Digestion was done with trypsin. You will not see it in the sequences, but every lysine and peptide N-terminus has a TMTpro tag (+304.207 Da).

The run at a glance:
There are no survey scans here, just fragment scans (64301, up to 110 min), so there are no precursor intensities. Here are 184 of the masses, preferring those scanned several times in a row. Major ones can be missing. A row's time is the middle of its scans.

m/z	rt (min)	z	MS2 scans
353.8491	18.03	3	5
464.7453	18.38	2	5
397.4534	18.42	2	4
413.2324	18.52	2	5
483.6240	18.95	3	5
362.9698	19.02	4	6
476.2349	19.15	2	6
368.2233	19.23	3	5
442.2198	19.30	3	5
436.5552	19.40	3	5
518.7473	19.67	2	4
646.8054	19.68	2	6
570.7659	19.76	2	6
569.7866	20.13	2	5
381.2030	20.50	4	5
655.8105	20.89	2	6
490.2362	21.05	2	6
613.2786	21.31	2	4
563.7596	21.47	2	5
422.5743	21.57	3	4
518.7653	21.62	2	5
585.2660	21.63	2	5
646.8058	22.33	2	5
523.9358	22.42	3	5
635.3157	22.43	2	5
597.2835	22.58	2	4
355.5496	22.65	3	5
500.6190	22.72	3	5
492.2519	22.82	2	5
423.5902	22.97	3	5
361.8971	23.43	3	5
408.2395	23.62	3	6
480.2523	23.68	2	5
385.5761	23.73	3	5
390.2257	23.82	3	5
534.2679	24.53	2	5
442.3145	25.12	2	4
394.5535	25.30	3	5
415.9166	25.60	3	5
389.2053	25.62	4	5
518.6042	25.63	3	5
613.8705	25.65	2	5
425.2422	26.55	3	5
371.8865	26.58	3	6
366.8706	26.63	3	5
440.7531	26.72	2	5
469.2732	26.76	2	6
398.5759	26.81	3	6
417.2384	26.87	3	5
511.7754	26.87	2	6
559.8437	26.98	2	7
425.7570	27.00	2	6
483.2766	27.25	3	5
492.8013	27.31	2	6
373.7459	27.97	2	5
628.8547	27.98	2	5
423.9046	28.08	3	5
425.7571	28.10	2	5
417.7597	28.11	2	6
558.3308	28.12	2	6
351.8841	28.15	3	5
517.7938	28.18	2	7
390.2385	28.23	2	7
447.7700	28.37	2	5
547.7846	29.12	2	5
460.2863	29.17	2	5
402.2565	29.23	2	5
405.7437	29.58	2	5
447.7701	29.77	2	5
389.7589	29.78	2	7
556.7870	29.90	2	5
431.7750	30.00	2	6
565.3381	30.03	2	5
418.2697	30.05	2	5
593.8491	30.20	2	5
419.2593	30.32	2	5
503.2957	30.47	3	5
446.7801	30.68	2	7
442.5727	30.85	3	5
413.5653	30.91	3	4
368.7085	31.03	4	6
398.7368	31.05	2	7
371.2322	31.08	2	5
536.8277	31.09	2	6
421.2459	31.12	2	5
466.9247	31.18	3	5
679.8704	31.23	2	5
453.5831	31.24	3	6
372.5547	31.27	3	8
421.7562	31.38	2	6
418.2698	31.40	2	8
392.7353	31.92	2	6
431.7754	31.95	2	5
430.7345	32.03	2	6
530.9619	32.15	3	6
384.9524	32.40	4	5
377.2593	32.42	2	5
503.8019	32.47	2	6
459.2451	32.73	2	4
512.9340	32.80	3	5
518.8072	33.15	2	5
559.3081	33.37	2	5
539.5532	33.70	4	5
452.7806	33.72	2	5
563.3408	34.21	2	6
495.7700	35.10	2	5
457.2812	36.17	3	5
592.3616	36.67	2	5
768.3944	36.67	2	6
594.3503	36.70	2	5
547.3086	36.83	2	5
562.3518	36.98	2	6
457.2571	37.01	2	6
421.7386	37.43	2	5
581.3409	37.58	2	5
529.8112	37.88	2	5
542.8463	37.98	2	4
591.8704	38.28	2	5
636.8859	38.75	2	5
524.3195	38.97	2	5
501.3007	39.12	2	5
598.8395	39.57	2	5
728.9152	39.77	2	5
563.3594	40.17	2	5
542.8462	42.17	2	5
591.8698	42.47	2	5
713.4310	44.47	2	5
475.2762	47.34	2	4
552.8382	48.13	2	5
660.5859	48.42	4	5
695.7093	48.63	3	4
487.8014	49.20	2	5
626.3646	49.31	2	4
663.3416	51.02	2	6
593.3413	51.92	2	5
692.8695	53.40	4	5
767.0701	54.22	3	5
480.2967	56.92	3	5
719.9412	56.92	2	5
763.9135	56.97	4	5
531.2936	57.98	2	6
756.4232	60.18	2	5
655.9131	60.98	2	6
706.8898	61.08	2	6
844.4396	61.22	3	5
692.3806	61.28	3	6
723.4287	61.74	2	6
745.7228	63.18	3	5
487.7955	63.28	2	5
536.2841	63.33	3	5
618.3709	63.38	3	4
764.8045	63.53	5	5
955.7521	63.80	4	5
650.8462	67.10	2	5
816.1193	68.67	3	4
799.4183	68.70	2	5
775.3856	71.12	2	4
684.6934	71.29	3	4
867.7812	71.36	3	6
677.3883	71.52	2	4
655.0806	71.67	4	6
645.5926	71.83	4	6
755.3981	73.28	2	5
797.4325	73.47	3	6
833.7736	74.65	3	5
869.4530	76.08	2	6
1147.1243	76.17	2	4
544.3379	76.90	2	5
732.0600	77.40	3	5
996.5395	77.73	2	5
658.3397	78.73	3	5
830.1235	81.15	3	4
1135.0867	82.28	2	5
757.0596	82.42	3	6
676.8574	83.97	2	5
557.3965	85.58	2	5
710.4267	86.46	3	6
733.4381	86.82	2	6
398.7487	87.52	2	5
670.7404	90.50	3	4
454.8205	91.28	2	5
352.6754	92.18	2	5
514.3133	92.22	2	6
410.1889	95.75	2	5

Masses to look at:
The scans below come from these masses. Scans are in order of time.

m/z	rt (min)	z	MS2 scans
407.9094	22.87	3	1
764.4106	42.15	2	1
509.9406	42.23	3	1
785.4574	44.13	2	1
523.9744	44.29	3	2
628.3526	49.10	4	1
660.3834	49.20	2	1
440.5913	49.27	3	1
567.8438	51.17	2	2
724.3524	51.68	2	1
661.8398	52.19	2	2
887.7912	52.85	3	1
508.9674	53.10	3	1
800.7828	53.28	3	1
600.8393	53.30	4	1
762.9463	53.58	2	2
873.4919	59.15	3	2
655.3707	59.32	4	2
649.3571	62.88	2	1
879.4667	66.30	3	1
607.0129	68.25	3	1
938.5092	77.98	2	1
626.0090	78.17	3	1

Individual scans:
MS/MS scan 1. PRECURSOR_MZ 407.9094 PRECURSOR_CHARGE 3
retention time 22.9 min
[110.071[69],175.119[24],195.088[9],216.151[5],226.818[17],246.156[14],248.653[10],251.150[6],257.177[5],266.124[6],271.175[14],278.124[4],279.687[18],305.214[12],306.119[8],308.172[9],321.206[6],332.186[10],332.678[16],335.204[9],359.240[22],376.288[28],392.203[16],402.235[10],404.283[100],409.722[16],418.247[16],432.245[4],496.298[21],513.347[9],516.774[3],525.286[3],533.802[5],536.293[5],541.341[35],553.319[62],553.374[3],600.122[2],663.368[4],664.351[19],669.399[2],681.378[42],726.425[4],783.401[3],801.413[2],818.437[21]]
Candidates:
1) VHQGHLAR: 0.99
Labelled peaks: immonium H 110.071; y1 175.119; internal GH 195.088; y2 246.156; y4^2 248.653; internal HL 251.150; internal HQ 266.124; b2^2 271.175; tag ion 305.214; internal GHL 308.172; y6-17^2 332.678; b3^2 335.204; y3 359.240; a1 376.288; precursor-17^3 402.235; b1 404.283; y7^2 409.722; b5^2 432.245; y4 496.298; a2 513.347; y5-17 536.293; b2 541.341; y5 553.319; y6-17 664.351; b3 669.399; y6 681.378; b4 726.425; y7-17 801.413; y7 818.437

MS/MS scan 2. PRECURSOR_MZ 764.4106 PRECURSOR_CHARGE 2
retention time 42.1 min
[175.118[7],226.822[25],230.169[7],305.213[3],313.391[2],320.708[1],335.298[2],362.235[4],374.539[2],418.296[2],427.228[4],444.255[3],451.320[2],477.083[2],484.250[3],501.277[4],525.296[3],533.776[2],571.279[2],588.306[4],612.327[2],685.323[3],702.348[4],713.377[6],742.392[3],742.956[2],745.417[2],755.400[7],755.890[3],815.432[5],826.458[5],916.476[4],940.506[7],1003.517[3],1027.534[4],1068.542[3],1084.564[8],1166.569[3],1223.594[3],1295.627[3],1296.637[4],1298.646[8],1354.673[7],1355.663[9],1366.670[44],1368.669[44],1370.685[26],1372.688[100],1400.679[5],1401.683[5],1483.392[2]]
Candidates:
1) GYSTLNSGPATR: 0.99
Labelled peaks: y1 175.118; tag ion 305.213; b1 362.235; y4-17 427.228; y4 444.255; y5-17 484.250; y5 501.277; b2 525.296; y6-17 571.279; y6 588.306; b3 612.327; y7-17 685.323; y7 702.348; b4 713.377; precursor-18^2 755.400; precursor-17^2 755.890; y8 815.432; b5 826.458; y9 916.476; b6 940.506; y10 1003.517; b7 1027.534; b8 1084.564; y11 1166.569

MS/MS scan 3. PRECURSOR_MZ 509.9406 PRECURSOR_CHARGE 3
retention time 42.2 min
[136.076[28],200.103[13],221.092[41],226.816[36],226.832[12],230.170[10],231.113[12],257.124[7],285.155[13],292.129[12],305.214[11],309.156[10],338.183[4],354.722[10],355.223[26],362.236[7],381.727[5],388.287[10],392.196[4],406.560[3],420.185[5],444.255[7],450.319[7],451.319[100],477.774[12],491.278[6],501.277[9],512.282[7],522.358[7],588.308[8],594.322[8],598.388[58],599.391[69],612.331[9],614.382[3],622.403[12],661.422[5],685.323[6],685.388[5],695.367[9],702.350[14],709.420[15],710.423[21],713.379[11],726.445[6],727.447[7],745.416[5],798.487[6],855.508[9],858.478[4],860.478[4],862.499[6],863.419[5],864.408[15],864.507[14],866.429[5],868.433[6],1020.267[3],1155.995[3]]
The same neutral mass as scan 2, in a different charge state and at about the same time. Shared peaks include scan 2's b1, b3, b4, y4, y5, y6 and y7.
Candidates:
1) GYSTLNSGPATR: 0.90
Labelled peaks: immonium Y 136.076; tag ion 305.214; b1 362.236; y4 444.255; y5 501.277; y6 588.308; b3-18 594.322; b3 612.331; y7-17 685.323; b4-18 695.367; y7 702.350; b4 713.379

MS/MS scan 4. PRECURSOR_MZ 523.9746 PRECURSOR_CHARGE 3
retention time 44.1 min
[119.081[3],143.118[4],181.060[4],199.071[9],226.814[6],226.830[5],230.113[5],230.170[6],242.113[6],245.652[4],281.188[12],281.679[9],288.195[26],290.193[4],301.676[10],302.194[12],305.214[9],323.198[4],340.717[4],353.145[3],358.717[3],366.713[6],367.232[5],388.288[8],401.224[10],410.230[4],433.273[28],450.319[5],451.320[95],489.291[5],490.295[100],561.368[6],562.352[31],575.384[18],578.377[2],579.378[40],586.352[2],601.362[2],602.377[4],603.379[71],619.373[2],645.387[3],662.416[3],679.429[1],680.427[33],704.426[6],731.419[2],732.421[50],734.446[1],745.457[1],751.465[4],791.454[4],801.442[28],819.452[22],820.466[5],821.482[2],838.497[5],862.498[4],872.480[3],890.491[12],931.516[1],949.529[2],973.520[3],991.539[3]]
Candidates:
1) QGIESATQK: 0.99
Labelled peaks: internal TQ 230.113; y2-17^2 281.679; y2^2 290.193; tag ion 305.214; y3^2 340.717; y4-18^2 367.232; b1 433.273; y1 451.320; b2 490.295; y2-18 561.368; y2-17 562.352; a3 575.384; y2 579.378; b3-17 586.352; b3 603.379; y3-18 662.416; y3 680.427; a4 704.426; b4 732.421; y4 751.465; a5 791.454; b5-18 801.442; b5 819.452; y5 838.497; a6 862.498; b6-18 872.480; b6 890.491; y6-18 949.529; b7-18 973.520; b7 991.539

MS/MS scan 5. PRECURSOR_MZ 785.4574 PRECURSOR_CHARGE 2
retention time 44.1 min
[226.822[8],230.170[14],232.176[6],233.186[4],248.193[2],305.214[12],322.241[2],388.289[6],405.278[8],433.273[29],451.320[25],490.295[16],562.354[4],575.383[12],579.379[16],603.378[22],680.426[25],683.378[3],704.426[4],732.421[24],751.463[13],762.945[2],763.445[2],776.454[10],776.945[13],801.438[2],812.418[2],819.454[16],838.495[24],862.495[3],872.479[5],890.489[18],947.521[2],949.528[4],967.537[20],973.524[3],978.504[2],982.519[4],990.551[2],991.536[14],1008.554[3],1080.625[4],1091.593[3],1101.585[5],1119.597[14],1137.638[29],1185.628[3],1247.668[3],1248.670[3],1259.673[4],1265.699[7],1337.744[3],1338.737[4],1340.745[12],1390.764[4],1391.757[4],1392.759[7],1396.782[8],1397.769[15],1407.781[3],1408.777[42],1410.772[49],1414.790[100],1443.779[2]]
Same neutral mass as scan 4, in a different charge state and at about the same time. The peaks in common include that scan's b5, b6, b7, y1, y2, y3, y4 and y5.
Candidates:
1) QGIESATQK: 0.99
Labelled peaks: tag ion 305.214; a1 405.278; b1 433.273; y1 451.320; b2 490.295; y2-17 562.354; a3 575.383; y2 579.379; b3 603.378; y3 680.426; a4 704.426; b4 732.421; y4 751.463; precursor-18^2 776.454; precursor-17^2 776.945; b5-18 801.438; b5 819.454; y5 838.495; a6 862.495; b6-18 872.479; b6 890.489; y6-18 949.528; y6 967.537; b7-18 973.524; b7 991.536; y7 1080.625; b8-18 1101.585; b8 1119.597; y8 1137.638

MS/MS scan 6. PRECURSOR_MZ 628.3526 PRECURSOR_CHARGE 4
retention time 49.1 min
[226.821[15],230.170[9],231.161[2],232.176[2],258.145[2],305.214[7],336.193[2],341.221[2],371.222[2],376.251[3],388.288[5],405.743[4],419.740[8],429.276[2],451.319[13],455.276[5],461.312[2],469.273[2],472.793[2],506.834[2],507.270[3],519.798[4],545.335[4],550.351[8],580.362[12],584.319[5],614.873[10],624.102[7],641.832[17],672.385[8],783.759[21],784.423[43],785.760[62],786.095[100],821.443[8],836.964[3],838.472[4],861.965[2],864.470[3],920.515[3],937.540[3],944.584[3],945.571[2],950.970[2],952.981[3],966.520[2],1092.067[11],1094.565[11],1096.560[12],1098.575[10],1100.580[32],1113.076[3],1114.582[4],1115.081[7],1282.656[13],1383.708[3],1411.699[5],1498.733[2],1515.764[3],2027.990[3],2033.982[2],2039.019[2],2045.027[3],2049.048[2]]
Candidates:
1) RTFEVTEDESKEK: 0.99
Labelled peaks: b1^2 231.161; tag ion 305.214; b4^2 419.740; y1 451.319; b1 461.312; b5^2 469.273; y3^2 506.834; b6^2 519.798; b2-17 545.335; y4^2 550.351; y2 580.362; b7^2 584.319; y5^2 614.873; b8^2 641.832; y6^2 672.385; b4-17 821.443; y9^2 836.964; b4 838.472; b5-17 920.515; b5 937.540; b8 1282.656; a9 1383.708; b9 1411.699; b10 1498.733

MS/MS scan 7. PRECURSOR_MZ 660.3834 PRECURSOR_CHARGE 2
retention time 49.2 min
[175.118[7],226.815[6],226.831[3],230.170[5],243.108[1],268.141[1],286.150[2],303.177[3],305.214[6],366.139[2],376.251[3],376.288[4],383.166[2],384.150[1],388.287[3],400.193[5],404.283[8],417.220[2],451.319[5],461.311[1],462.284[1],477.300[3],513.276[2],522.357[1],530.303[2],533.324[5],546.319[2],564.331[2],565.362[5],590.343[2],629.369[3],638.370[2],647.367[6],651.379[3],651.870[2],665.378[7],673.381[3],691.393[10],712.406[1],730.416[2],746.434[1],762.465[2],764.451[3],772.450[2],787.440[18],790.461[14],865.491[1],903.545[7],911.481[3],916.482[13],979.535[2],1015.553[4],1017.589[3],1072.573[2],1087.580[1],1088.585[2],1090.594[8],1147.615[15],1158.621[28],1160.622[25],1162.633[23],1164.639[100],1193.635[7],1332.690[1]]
Candidates:
1) VEGTVLNQR: 0.99
Labelled peaks: y1 175.118; y2-17 286.150; y2 303.177; tag ion 305.214; a1 376.288; y3-17 400.193; b1 404.283; y3 417.220; y4-17 513.276; y4 530.303; b2 533.324; b3 590.343; y5 629.369; precursor-18^2 651.379; precursor-17^2 651.870; b4-18 673.381; b4 691.393; y6-18 712.406; y6 730.416; a5 762.465; b5-18 772.450; y7 787.440; b5 790.461; b6 903.545; y8 916.482; b7 1017.589

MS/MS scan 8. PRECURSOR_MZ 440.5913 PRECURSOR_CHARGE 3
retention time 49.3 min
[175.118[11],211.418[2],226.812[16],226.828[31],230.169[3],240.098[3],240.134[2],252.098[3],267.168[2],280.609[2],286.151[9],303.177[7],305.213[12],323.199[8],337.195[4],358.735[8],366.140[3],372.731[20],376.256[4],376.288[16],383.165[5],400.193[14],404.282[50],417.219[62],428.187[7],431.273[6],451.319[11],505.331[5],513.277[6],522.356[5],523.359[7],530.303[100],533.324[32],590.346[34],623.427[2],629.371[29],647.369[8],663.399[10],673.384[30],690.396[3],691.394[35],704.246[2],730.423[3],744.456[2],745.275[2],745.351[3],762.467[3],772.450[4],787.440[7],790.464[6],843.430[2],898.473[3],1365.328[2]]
The same neutral mass as scan 7, in a different charge state and at about the same time. Recurring here: scan 7's b5, y1, y2, y3, y4, y5, y6 and y7.
Candidates:
1) VEGTVLNQR: 0.99
Labelled peaks: y1 175.118; y2-17 286.151; y2 303.177; tag ion 305.213; a1 376.288; y3-17 400.193; b1 404.282; y3 417.219; a2 505.331; y4-17 513.277; y4 530.303; b2 533.324; b3 590.346; y5 629.371; a4 663.399; b4-18 673.384; b4 691.394; y6 730.423; a5 762.467; b5-18 772.450; y7 787.440; b5 790.464; y8-18 898.473

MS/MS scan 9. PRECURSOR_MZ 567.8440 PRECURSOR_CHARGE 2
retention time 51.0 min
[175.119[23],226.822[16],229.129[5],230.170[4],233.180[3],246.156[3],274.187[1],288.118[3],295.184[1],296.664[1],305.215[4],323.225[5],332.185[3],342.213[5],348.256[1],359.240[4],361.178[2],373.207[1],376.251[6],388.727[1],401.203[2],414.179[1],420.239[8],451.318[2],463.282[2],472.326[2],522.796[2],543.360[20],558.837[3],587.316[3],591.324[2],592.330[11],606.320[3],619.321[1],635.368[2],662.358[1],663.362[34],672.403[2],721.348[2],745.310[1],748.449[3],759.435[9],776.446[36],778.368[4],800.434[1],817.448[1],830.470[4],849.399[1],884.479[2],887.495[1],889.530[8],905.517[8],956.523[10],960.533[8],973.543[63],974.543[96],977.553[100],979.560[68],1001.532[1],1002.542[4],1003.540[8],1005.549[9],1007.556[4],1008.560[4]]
Candidates:
1) ASEALLAR: 0.99
Labelled peaks: y1 175.119; y2-17 229.129; y2 246.156; internal SEA 288.118; tag ion 305.215; y3-17 342.213; a1 348.256; y3 359.240; b1 376.251; internal SEAL 401.203; b2 463.282; y4 472.326; y5 543.360; precursor-18^2 558.837; b3 592.330; a4 635.368; b4 663.362; y6 672.403; a5 748.449; y7 759.435; b5 776.446; b6 889.530

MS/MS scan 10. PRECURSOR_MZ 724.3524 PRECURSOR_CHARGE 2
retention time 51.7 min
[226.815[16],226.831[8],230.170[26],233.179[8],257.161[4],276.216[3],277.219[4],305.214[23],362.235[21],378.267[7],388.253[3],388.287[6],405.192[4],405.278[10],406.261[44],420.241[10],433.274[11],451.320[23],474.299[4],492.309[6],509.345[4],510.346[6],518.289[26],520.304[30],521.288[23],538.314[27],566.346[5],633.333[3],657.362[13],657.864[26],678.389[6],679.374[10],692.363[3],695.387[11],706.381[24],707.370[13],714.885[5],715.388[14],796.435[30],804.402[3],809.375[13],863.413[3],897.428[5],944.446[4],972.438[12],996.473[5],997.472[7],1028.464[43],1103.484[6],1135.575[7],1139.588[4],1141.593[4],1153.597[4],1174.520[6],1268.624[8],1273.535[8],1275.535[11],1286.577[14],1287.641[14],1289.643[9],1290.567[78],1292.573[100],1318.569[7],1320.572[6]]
Candidates:
1) DMSNGYMAVR: 0.90
Labelled peaks: y2-17 257.161; tag ion 305.214; b1 420.241; b5 809.375; y8 897.428; a6 944.446; b6 972.438; y9 1028.464; b7 1103.484; b8 1174.520

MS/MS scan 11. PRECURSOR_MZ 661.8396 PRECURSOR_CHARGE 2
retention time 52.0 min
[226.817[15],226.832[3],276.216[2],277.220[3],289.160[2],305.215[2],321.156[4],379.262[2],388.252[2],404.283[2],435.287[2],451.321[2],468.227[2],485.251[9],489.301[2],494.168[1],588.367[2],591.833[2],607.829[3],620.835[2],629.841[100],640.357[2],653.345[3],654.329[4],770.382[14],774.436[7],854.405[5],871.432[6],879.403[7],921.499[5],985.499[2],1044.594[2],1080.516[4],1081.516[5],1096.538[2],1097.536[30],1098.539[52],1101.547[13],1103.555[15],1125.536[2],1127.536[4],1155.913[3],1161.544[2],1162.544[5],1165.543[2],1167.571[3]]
Candidates:
1) M[Oxidation]TVGEFYR: 0.90
Labelled peaks: tag ion 305.215; y2-17 321.156; y3-17 468.227; y3 485.251; b2-64 489.301; b3-64 588.367; precursor-64^2 629.841; y6 770.382; b5-64 774.436; y7-17 854.405; y7 871.432; b6-64 921.499; b6 985.499

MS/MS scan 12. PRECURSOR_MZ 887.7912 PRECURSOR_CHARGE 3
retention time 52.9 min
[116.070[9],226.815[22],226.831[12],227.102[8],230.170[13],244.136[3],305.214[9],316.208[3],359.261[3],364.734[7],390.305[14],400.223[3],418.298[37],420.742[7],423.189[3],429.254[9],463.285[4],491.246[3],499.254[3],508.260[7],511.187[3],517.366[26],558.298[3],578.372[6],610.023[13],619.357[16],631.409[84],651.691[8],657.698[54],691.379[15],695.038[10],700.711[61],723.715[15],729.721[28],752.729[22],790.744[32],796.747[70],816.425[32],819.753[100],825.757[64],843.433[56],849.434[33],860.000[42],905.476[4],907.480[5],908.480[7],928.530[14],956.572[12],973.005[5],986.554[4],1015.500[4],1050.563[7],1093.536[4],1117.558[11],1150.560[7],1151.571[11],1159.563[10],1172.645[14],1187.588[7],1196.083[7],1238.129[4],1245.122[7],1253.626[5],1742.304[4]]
Candidates:
1) IVNPEVTDKNHDESSNSAP: 0.99
Labelled peaks: y1 116.070; tag ion 305.214; a1 390.305; b1 418.298; b2 517.366; b3 631.409; b10^2 860.000; b11^2 928.530; b6 956.572; b13^2 1050.563; b8 1172.645; b17^2 1238.129

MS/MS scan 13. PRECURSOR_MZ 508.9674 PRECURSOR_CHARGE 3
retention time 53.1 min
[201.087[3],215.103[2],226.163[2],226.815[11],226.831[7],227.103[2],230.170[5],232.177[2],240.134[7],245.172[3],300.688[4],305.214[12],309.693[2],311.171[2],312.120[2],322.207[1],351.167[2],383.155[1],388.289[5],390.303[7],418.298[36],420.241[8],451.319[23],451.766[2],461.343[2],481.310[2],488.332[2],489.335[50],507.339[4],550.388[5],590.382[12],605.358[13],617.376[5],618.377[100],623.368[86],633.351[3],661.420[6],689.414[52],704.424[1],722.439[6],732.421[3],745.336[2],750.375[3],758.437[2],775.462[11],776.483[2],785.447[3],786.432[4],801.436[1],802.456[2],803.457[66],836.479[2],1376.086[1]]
Candidates:
1) LAEANVDGK: 0.99
Labelled peaks: internal AE 201.087; internal VD 215.103; y1^2 226.163; tag ion 305.214; a1 390.303; b1 418.298; y1 451.319; a2 461.343; b2 489.335; a3 590.382; y3-18 605.358; b3 618.377; y3 623.368; a4 661.420; b4 689.414; y4-18 704.424; y4 722.439; a5 775.462; b5-18 785.447; b5-17 786.432; b5 803.457; y5 836.479

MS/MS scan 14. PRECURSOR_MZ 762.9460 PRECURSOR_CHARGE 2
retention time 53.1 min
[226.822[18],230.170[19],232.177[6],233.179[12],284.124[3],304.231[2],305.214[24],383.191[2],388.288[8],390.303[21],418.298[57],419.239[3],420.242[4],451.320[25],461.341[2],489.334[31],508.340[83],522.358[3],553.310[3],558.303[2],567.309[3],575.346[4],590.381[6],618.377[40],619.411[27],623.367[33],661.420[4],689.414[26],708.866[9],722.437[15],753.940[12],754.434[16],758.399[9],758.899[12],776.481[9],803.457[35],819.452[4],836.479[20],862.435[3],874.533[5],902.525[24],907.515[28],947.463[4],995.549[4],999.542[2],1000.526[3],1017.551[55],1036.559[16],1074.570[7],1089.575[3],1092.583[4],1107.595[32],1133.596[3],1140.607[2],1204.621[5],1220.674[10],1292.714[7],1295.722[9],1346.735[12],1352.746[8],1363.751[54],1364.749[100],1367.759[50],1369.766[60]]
The same neutral mass as scan 13, at another charge and at about the same time. Shared peaks include that scan's b2, b3, b4, b5, y1, y3, y4 and y5.
Candidates:
1) LAEANVDGK: 0.99
Labelled peaks: tag ion 305.214; a1 390.303; b1 418.298; y1 451.320; a2 461.341; b2 489.334; y2 508.340; a3 590.381; b3 618.377; y3 623.367; a4 661.420; b4 689.414; y4 722.437; precursor-18^2 753.940; precursor-17^2 754.434; b5 803.457; y5-17 819.452; y5 836.479; a6 874.533; b6 902.525; y6 907.515; b7-18 999.542; b7-17 1000.526; b7 1017.551; y7 1036.559; b8 1074.570; y8-18 1089.575; y8 1107.595

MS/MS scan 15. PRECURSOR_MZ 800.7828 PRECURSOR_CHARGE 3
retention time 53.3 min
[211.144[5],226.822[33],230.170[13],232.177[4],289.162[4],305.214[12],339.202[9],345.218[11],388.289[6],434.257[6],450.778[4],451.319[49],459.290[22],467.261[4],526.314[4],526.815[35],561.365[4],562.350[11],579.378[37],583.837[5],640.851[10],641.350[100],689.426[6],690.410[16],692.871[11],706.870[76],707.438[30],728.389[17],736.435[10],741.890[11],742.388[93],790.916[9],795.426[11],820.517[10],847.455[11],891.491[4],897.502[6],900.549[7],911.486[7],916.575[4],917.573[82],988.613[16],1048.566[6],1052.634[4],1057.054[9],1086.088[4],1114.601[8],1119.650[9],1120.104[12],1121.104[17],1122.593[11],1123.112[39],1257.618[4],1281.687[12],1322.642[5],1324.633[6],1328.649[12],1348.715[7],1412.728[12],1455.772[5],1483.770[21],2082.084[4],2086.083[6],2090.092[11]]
Candidates:
1) EKADNDMAPLQQK: 0.99
Labelled peaks: internal PL 211.144; tag ion 305.214; internal PLQ 339.202; b1 434.257; y5-17^2 450.778; y1 451.319; y5^2 459.290; internal PLQQ 467.261; b4^2 526.815; y2-18 561.365; y2-17 562.350; y2 579.378; b5^2 583.837; b6^2 641.350; y3-18 689.426; y3-17 690.410; b7^2 706.870; y3 707.438; b8^2 742.388; b9^2 790.916; y4 820.517; b10^2 847.455; y5-17 900.549; b11^2 911.486; y5 917.573; y6 988.613; y7 1119.650; b6 1281.687; y9 1348.715; b7 1412.728; a8 1455.772; b8 1483.770

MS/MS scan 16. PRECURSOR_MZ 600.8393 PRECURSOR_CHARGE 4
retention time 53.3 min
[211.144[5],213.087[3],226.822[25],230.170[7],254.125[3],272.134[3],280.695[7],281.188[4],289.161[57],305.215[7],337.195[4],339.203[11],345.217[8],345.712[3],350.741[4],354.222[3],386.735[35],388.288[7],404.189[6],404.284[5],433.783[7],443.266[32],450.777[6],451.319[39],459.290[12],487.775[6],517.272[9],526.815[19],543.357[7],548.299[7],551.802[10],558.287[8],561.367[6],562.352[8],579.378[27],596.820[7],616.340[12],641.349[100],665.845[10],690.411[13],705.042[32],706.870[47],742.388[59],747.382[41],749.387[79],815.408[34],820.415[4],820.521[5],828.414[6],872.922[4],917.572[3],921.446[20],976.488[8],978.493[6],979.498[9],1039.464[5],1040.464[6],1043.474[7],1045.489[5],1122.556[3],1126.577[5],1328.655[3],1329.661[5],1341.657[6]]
Same neutral mass as scan 15, in a different charge state and at about the same time. Recurring here: scan 15's b6^2, b7^2, b8^2, y1, y2, y4, y5 and y5^2.
Candidates:
1) EKADNDMAPLQQK: 0.99
Labelled peaks: tag ion 305.215; internal PLQ 339.203; y3-17^2 345.712; y3^2 354.222; b2^2 433.783; y5-17^2 450.777; y1 451.319; y5^2 459.290; b4^2 526.815; y2-18 561.367; y2-17 562.352; y2 579.378; b6^2 641.349; y3-17 690.411; b7^2 706.870; b8^2 742.388; y4 820.521; y5 917.572
Likely interfering peptide: VRPDMAQNNADRLVIDGGR, charge 4, m/z 601.07; its peaks: y3 289.161; y4 404.189; y5 517.272; y6 616.340

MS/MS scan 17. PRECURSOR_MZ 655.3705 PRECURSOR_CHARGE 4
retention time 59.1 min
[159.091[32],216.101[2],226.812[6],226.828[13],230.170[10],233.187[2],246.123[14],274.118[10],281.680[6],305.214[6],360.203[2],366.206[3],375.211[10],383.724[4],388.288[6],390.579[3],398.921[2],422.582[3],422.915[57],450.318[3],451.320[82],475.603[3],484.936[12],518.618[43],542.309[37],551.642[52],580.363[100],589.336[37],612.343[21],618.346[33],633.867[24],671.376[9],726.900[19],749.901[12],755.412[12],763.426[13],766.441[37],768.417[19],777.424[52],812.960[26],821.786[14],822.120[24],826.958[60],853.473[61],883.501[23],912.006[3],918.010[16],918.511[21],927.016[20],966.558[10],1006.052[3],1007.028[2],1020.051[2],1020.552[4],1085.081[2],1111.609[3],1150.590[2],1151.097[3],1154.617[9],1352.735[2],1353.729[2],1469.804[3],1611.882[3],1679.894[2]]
Candidates:
1) REEKDGETVISWEK: 0.99
Labelled peaks: immonium W 159.091; internal SW-28 246.123; internal SW 274.118; y2-18^2 281.680; tag ion 305.214; b3^2 360.203; y3-17^2 375.211; y3^2 383.724; b5^3 422.915; y1 451.320; b7^3 484.936; b8^3 518.618; b9^3 551.642; y2 580.363; b10^3 589.336; b11^3 618.346; b5^2 633.867; b7^2 726.900; y3 766.441; b8-18^2 768.417; b8^2 777.424; b9^2 826.958; y4 853.473; b10^2 883.501; b11-18^2 918.010; b11-17^2 918.511; b11^2 927.016; y5 966.558; y12-18^2 1006.052; b12^2 1020.051; b12^2 13C 1020.552; y9 1352.735; y9 13C 1353.729

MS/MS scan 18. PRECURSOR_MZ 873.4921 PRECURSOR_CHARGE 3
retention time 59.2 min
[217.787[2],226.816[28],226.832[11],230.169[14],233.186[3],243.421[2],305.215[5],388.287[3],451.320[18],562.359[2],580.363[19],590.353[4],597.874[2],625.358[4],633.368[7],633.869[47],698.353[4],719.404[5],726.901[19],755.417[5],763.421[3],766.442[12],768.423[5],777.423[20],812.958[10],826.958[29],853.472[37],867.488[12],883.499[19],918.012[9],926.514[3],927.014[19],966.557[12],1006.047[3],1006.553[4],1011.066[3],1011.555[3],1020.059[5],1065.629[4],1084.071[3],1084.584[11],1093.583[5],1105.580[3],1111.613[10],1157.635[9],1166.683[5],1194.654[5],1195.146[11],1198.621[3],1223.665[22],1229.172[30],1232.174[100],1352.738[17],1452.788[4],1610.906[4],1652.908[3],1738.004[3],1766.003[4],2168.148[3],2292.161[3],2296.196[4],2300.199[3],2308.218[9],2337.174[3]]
Same neutral mass as scan 17, at another charge and at about the same time. The peaks in common include scan 17's b11^2, b12^2, y1, y2, y3, y4, y5 and y9.
Candidates:
1) REEKDGETVISWEK: 0.99
Labelled peaks: tag ion 305.215; y1 451.320; a2 562.359; y2 580.363; b2 590.353; b5-17^2 625.358; b5^2 633.869; b3 719.404; b7^2 726.901; y3 766.442; b8-18^2 768.423; b8^2 777.423; b9^2 826.958; y4 853.472; precursor-18^3 867.488; b10^2 883.499; b11-18^2 918.012; b11^2 927.014; y5 966.557; y12-18^2 1006.047; y12-17^2 1006.553; b12^2 1020.059; y6 1065.629; b13^2 1084.584; y7 1166.683; y9 1352.738; b7 1452.788; b9 1652.908; a10 1738.004; b10 1766.003; b13 2168.148

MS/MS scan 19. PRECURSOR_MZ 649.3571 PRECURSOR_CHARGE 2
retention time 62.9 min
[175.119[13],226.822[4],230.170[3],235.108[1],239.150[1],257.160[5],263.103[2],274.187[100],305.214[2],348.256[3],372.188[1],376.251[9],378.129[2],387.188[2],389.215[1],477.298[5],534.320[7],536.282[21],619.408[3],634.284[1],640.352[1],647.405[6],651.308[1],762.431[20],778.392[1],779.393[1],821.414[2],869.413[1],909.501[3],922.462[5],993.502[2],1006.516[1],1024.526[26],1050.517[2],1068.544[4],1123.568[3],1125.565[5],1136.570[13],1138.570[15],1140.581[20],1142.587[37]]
Candidates:
1) ATGIDFDVR: 0.99
Labelled peaks: y1 175.119; internal DF-28 235.108; y2-17 257.160; internal DF 263.103; y2 274.187; tag ion 305.214; a1 348.256; y3-17 372.188; b1 376.251; internal DFD 378.129; internal TGID 387.188; y3 389.215; b2 477.298; b3 534.320; y4 536.282; a4 619.408; y5-17 634.284; precursor-18^2 640.352; b4 647.405; y5 651.308; b5 762.431; y7 821.414; b6 909.501; y8 922.462; b7-18 1006.516; b7 1024.526

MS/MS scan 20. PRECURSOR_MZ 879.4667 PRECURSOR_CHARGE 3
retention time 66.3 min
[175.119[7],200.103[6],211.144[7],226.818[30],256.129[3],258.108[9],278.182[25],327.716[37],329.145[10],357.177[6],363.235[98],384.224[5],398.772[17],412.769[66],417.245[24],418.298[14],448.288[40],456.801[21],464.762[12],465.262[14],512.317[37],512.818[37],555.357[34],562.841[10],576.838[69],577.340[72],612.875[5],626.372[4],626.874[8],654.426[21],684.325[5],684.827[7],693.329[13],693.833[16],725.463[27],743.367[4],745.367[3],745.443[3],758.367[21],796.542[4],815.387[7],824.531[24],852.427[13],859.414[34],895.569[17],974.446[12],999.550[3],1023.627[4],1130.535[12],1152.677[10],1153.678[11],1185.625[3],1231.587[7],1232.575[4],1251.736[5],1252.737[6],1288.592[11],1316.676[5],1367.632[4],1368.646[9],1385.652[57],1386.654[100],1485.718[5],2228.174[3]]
Candidates:
1) IHVAVAQEVPGTGVDTPEDLER: 0.99
Labelled peaks: y1 175.119; internal AQ 200.103; internal PGT 256.129; internal QE 258.108; b2^2 278.182; b3^2 327.716; internal AQE 329.145; internal QEV 357.177; b4^2 363.235; b5^2 412.769; y3 417.245; b1 418.298; b6^2 448.288; b7^2 512.317; b7^2 13C 512.818; b2 555.357; b8^2 576.838; b8^2 13C 577.340; b9^2 626.372; b3 654.426; y13-18^2 684.325; y13-18^2 13C 684.827; y13^2 693.329; y13^2 13C 693.833; b4 725.463; y6 758.367; a5 796.542; b5 824.531; y7 859.414; b6 895.569; y8 974.446; b7 1023.627; y10 1130.535; b8 1152.677; b8 13C 1153.678; y11 1231.587; b9 1251.736; b9 13C 1252.737; y12 1288.592; y13-18 1367.632; y13 1385.652

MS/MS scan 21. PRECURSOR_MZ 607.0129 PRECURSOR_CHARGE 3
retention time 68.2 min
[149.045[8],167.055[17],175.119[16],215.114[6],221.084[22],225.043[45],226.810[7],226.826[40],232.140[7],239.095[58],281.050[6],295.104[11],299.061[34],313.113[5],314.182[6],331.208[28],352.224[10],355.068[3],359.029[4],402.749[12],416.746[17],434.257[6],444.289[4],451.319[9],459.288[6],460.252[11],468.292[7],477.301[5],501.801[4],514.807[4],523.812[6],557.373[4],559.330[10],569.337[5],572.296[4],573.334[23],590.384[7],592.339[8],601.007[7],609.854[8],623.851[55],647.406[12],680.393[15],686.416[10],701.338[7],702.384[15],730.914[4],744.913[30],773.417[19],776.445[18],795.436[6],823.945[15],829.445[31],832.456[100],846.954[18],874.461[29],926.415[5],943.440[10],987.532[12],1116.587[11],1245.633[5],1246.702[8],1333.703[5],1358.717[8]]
Candidates:
1) RIEEITAEIEVGR: 0.99
Labelled peaks: y1 175.119; y2-17 215.114; y2 232.140; y3-17 314.182; y3 331.208; b3^2 352.224; b4^2 416.746; y4 460.252; b6-18^2 514.807; b6^2 523.812; b2-17 557.373; b7^2 559.330; y5 573.334; precursor-18^3 601.007; b8^2 623.851; b9^2 680.393; b3-17 686.416; y6 702.384; b10^2 744.913; y7 773.417; y8 874.461; y10 1116.587; y11 1245.633; b8 1246.702; y12 1358.717

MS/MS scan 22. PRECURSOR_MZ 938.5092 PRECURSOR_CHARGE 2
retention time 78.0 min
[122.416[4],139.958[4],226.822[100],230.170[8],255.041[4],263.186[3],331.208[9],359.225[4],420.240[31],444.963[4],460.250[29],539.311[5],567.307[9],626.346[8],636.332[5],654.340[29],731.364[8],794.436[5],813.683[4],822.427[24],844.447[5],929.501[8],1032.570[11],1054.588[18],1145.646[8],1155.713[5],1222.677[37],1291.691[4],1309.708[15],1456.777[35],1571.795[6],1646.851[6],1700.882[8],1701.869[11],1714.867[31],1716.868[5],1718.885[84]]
Candidates:
1) DFSPAPIIGVDEVGR: 0.99
Labelled peaks: y3 331.208; b1 420.240; y4 460.250; a2 539.311; b2 567.307; a3 626.346; b3-18 636.332; b3 654.340; y7 731.364; a5 794.436; b5 822.427; y8 844.447; precursor-18^2 929.501; b7 1032.570; y10 1054.588; b8 1145.646; y12 1222.677; y13-18 1291.691; y13 1309.708; y14 1456.777

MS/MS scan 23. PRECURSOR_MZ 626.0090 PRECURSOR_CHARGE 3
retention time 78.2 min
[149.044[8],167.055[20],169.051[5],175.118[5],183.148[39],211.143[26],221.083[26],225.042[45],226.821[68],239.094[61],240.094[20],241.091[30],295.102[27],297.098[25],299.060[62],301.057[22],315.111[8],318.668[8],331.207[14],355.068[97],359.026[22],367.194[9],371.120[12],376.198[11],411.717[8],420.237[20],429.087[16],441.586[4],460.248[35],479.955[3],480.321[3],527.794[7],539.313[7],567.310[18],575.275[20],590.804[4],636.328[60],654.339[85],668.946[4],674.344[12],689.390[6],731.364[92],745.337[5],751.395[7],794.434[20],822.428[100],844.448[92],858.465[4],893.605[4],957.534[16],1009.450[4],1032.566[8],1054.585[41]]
The same neutral mass as scan 22, in a different charge state and at about the same time. Recurring here: scan 22's b3, b5, b7, y3, y4, y7, y8 and y10.
Candidates:
1) DFSPAPIIGVDEVGR: 0.99
Labelled peaks: y1 175.118; internal PI-28 183.148; internal PI 211.143; y3 331.207; b1 420.237; y4 460.248; y10^2 527.794; a2 539.313; b2 567.310; y5 575.275; b3-18 636.328; b3 654.339; y6 674.344; y7 731.364; b4 751.395; a5 794.434; b5 822.428; y8 844.448; y9 957.534; b7 1032.566; y10 1054.585

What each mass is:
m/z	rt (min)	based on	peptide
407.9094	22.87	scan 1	VHQGHLAR
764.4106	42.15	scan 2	GYSTLNSGPATR
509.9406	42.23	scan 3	GYSTLNSGPATR
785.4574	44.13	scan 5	QGIESATQK
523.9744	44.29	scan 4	QGIESATQK
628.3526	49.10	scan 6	RTFEVTEDESKEK
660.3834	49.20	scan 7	VEGTVLNQR
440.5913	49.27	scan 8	VEGTVLNQR
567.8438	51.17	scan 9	ASEALLAR
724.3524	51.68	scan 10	DMSNGYMAVR
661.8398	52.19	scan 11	M[Oxidation]TVGEFYR
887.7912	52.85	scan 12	IVNPEVTDKNHDESSNSAP
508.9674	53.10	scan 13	LAEANVDGK
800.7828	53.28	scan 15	EKADNDMAPLQQK
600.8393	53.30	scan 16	EKADNDMAPLQQK
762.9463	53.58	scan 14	LAEANVDGK
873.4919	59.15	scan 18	REEKDGETVISWEK
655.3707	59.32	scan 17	REEKDGETVISWEK
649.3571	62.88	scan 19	ATGIDFDVR
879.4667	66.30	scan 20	IHVAVAQEVPGTGVDTPEDLER
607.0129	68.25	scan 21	RIEEITAEIEVGR
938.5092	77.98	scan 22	DFSPAPIIGVDEVGR
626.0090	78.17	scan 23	DFSPAPIIGVDEVGR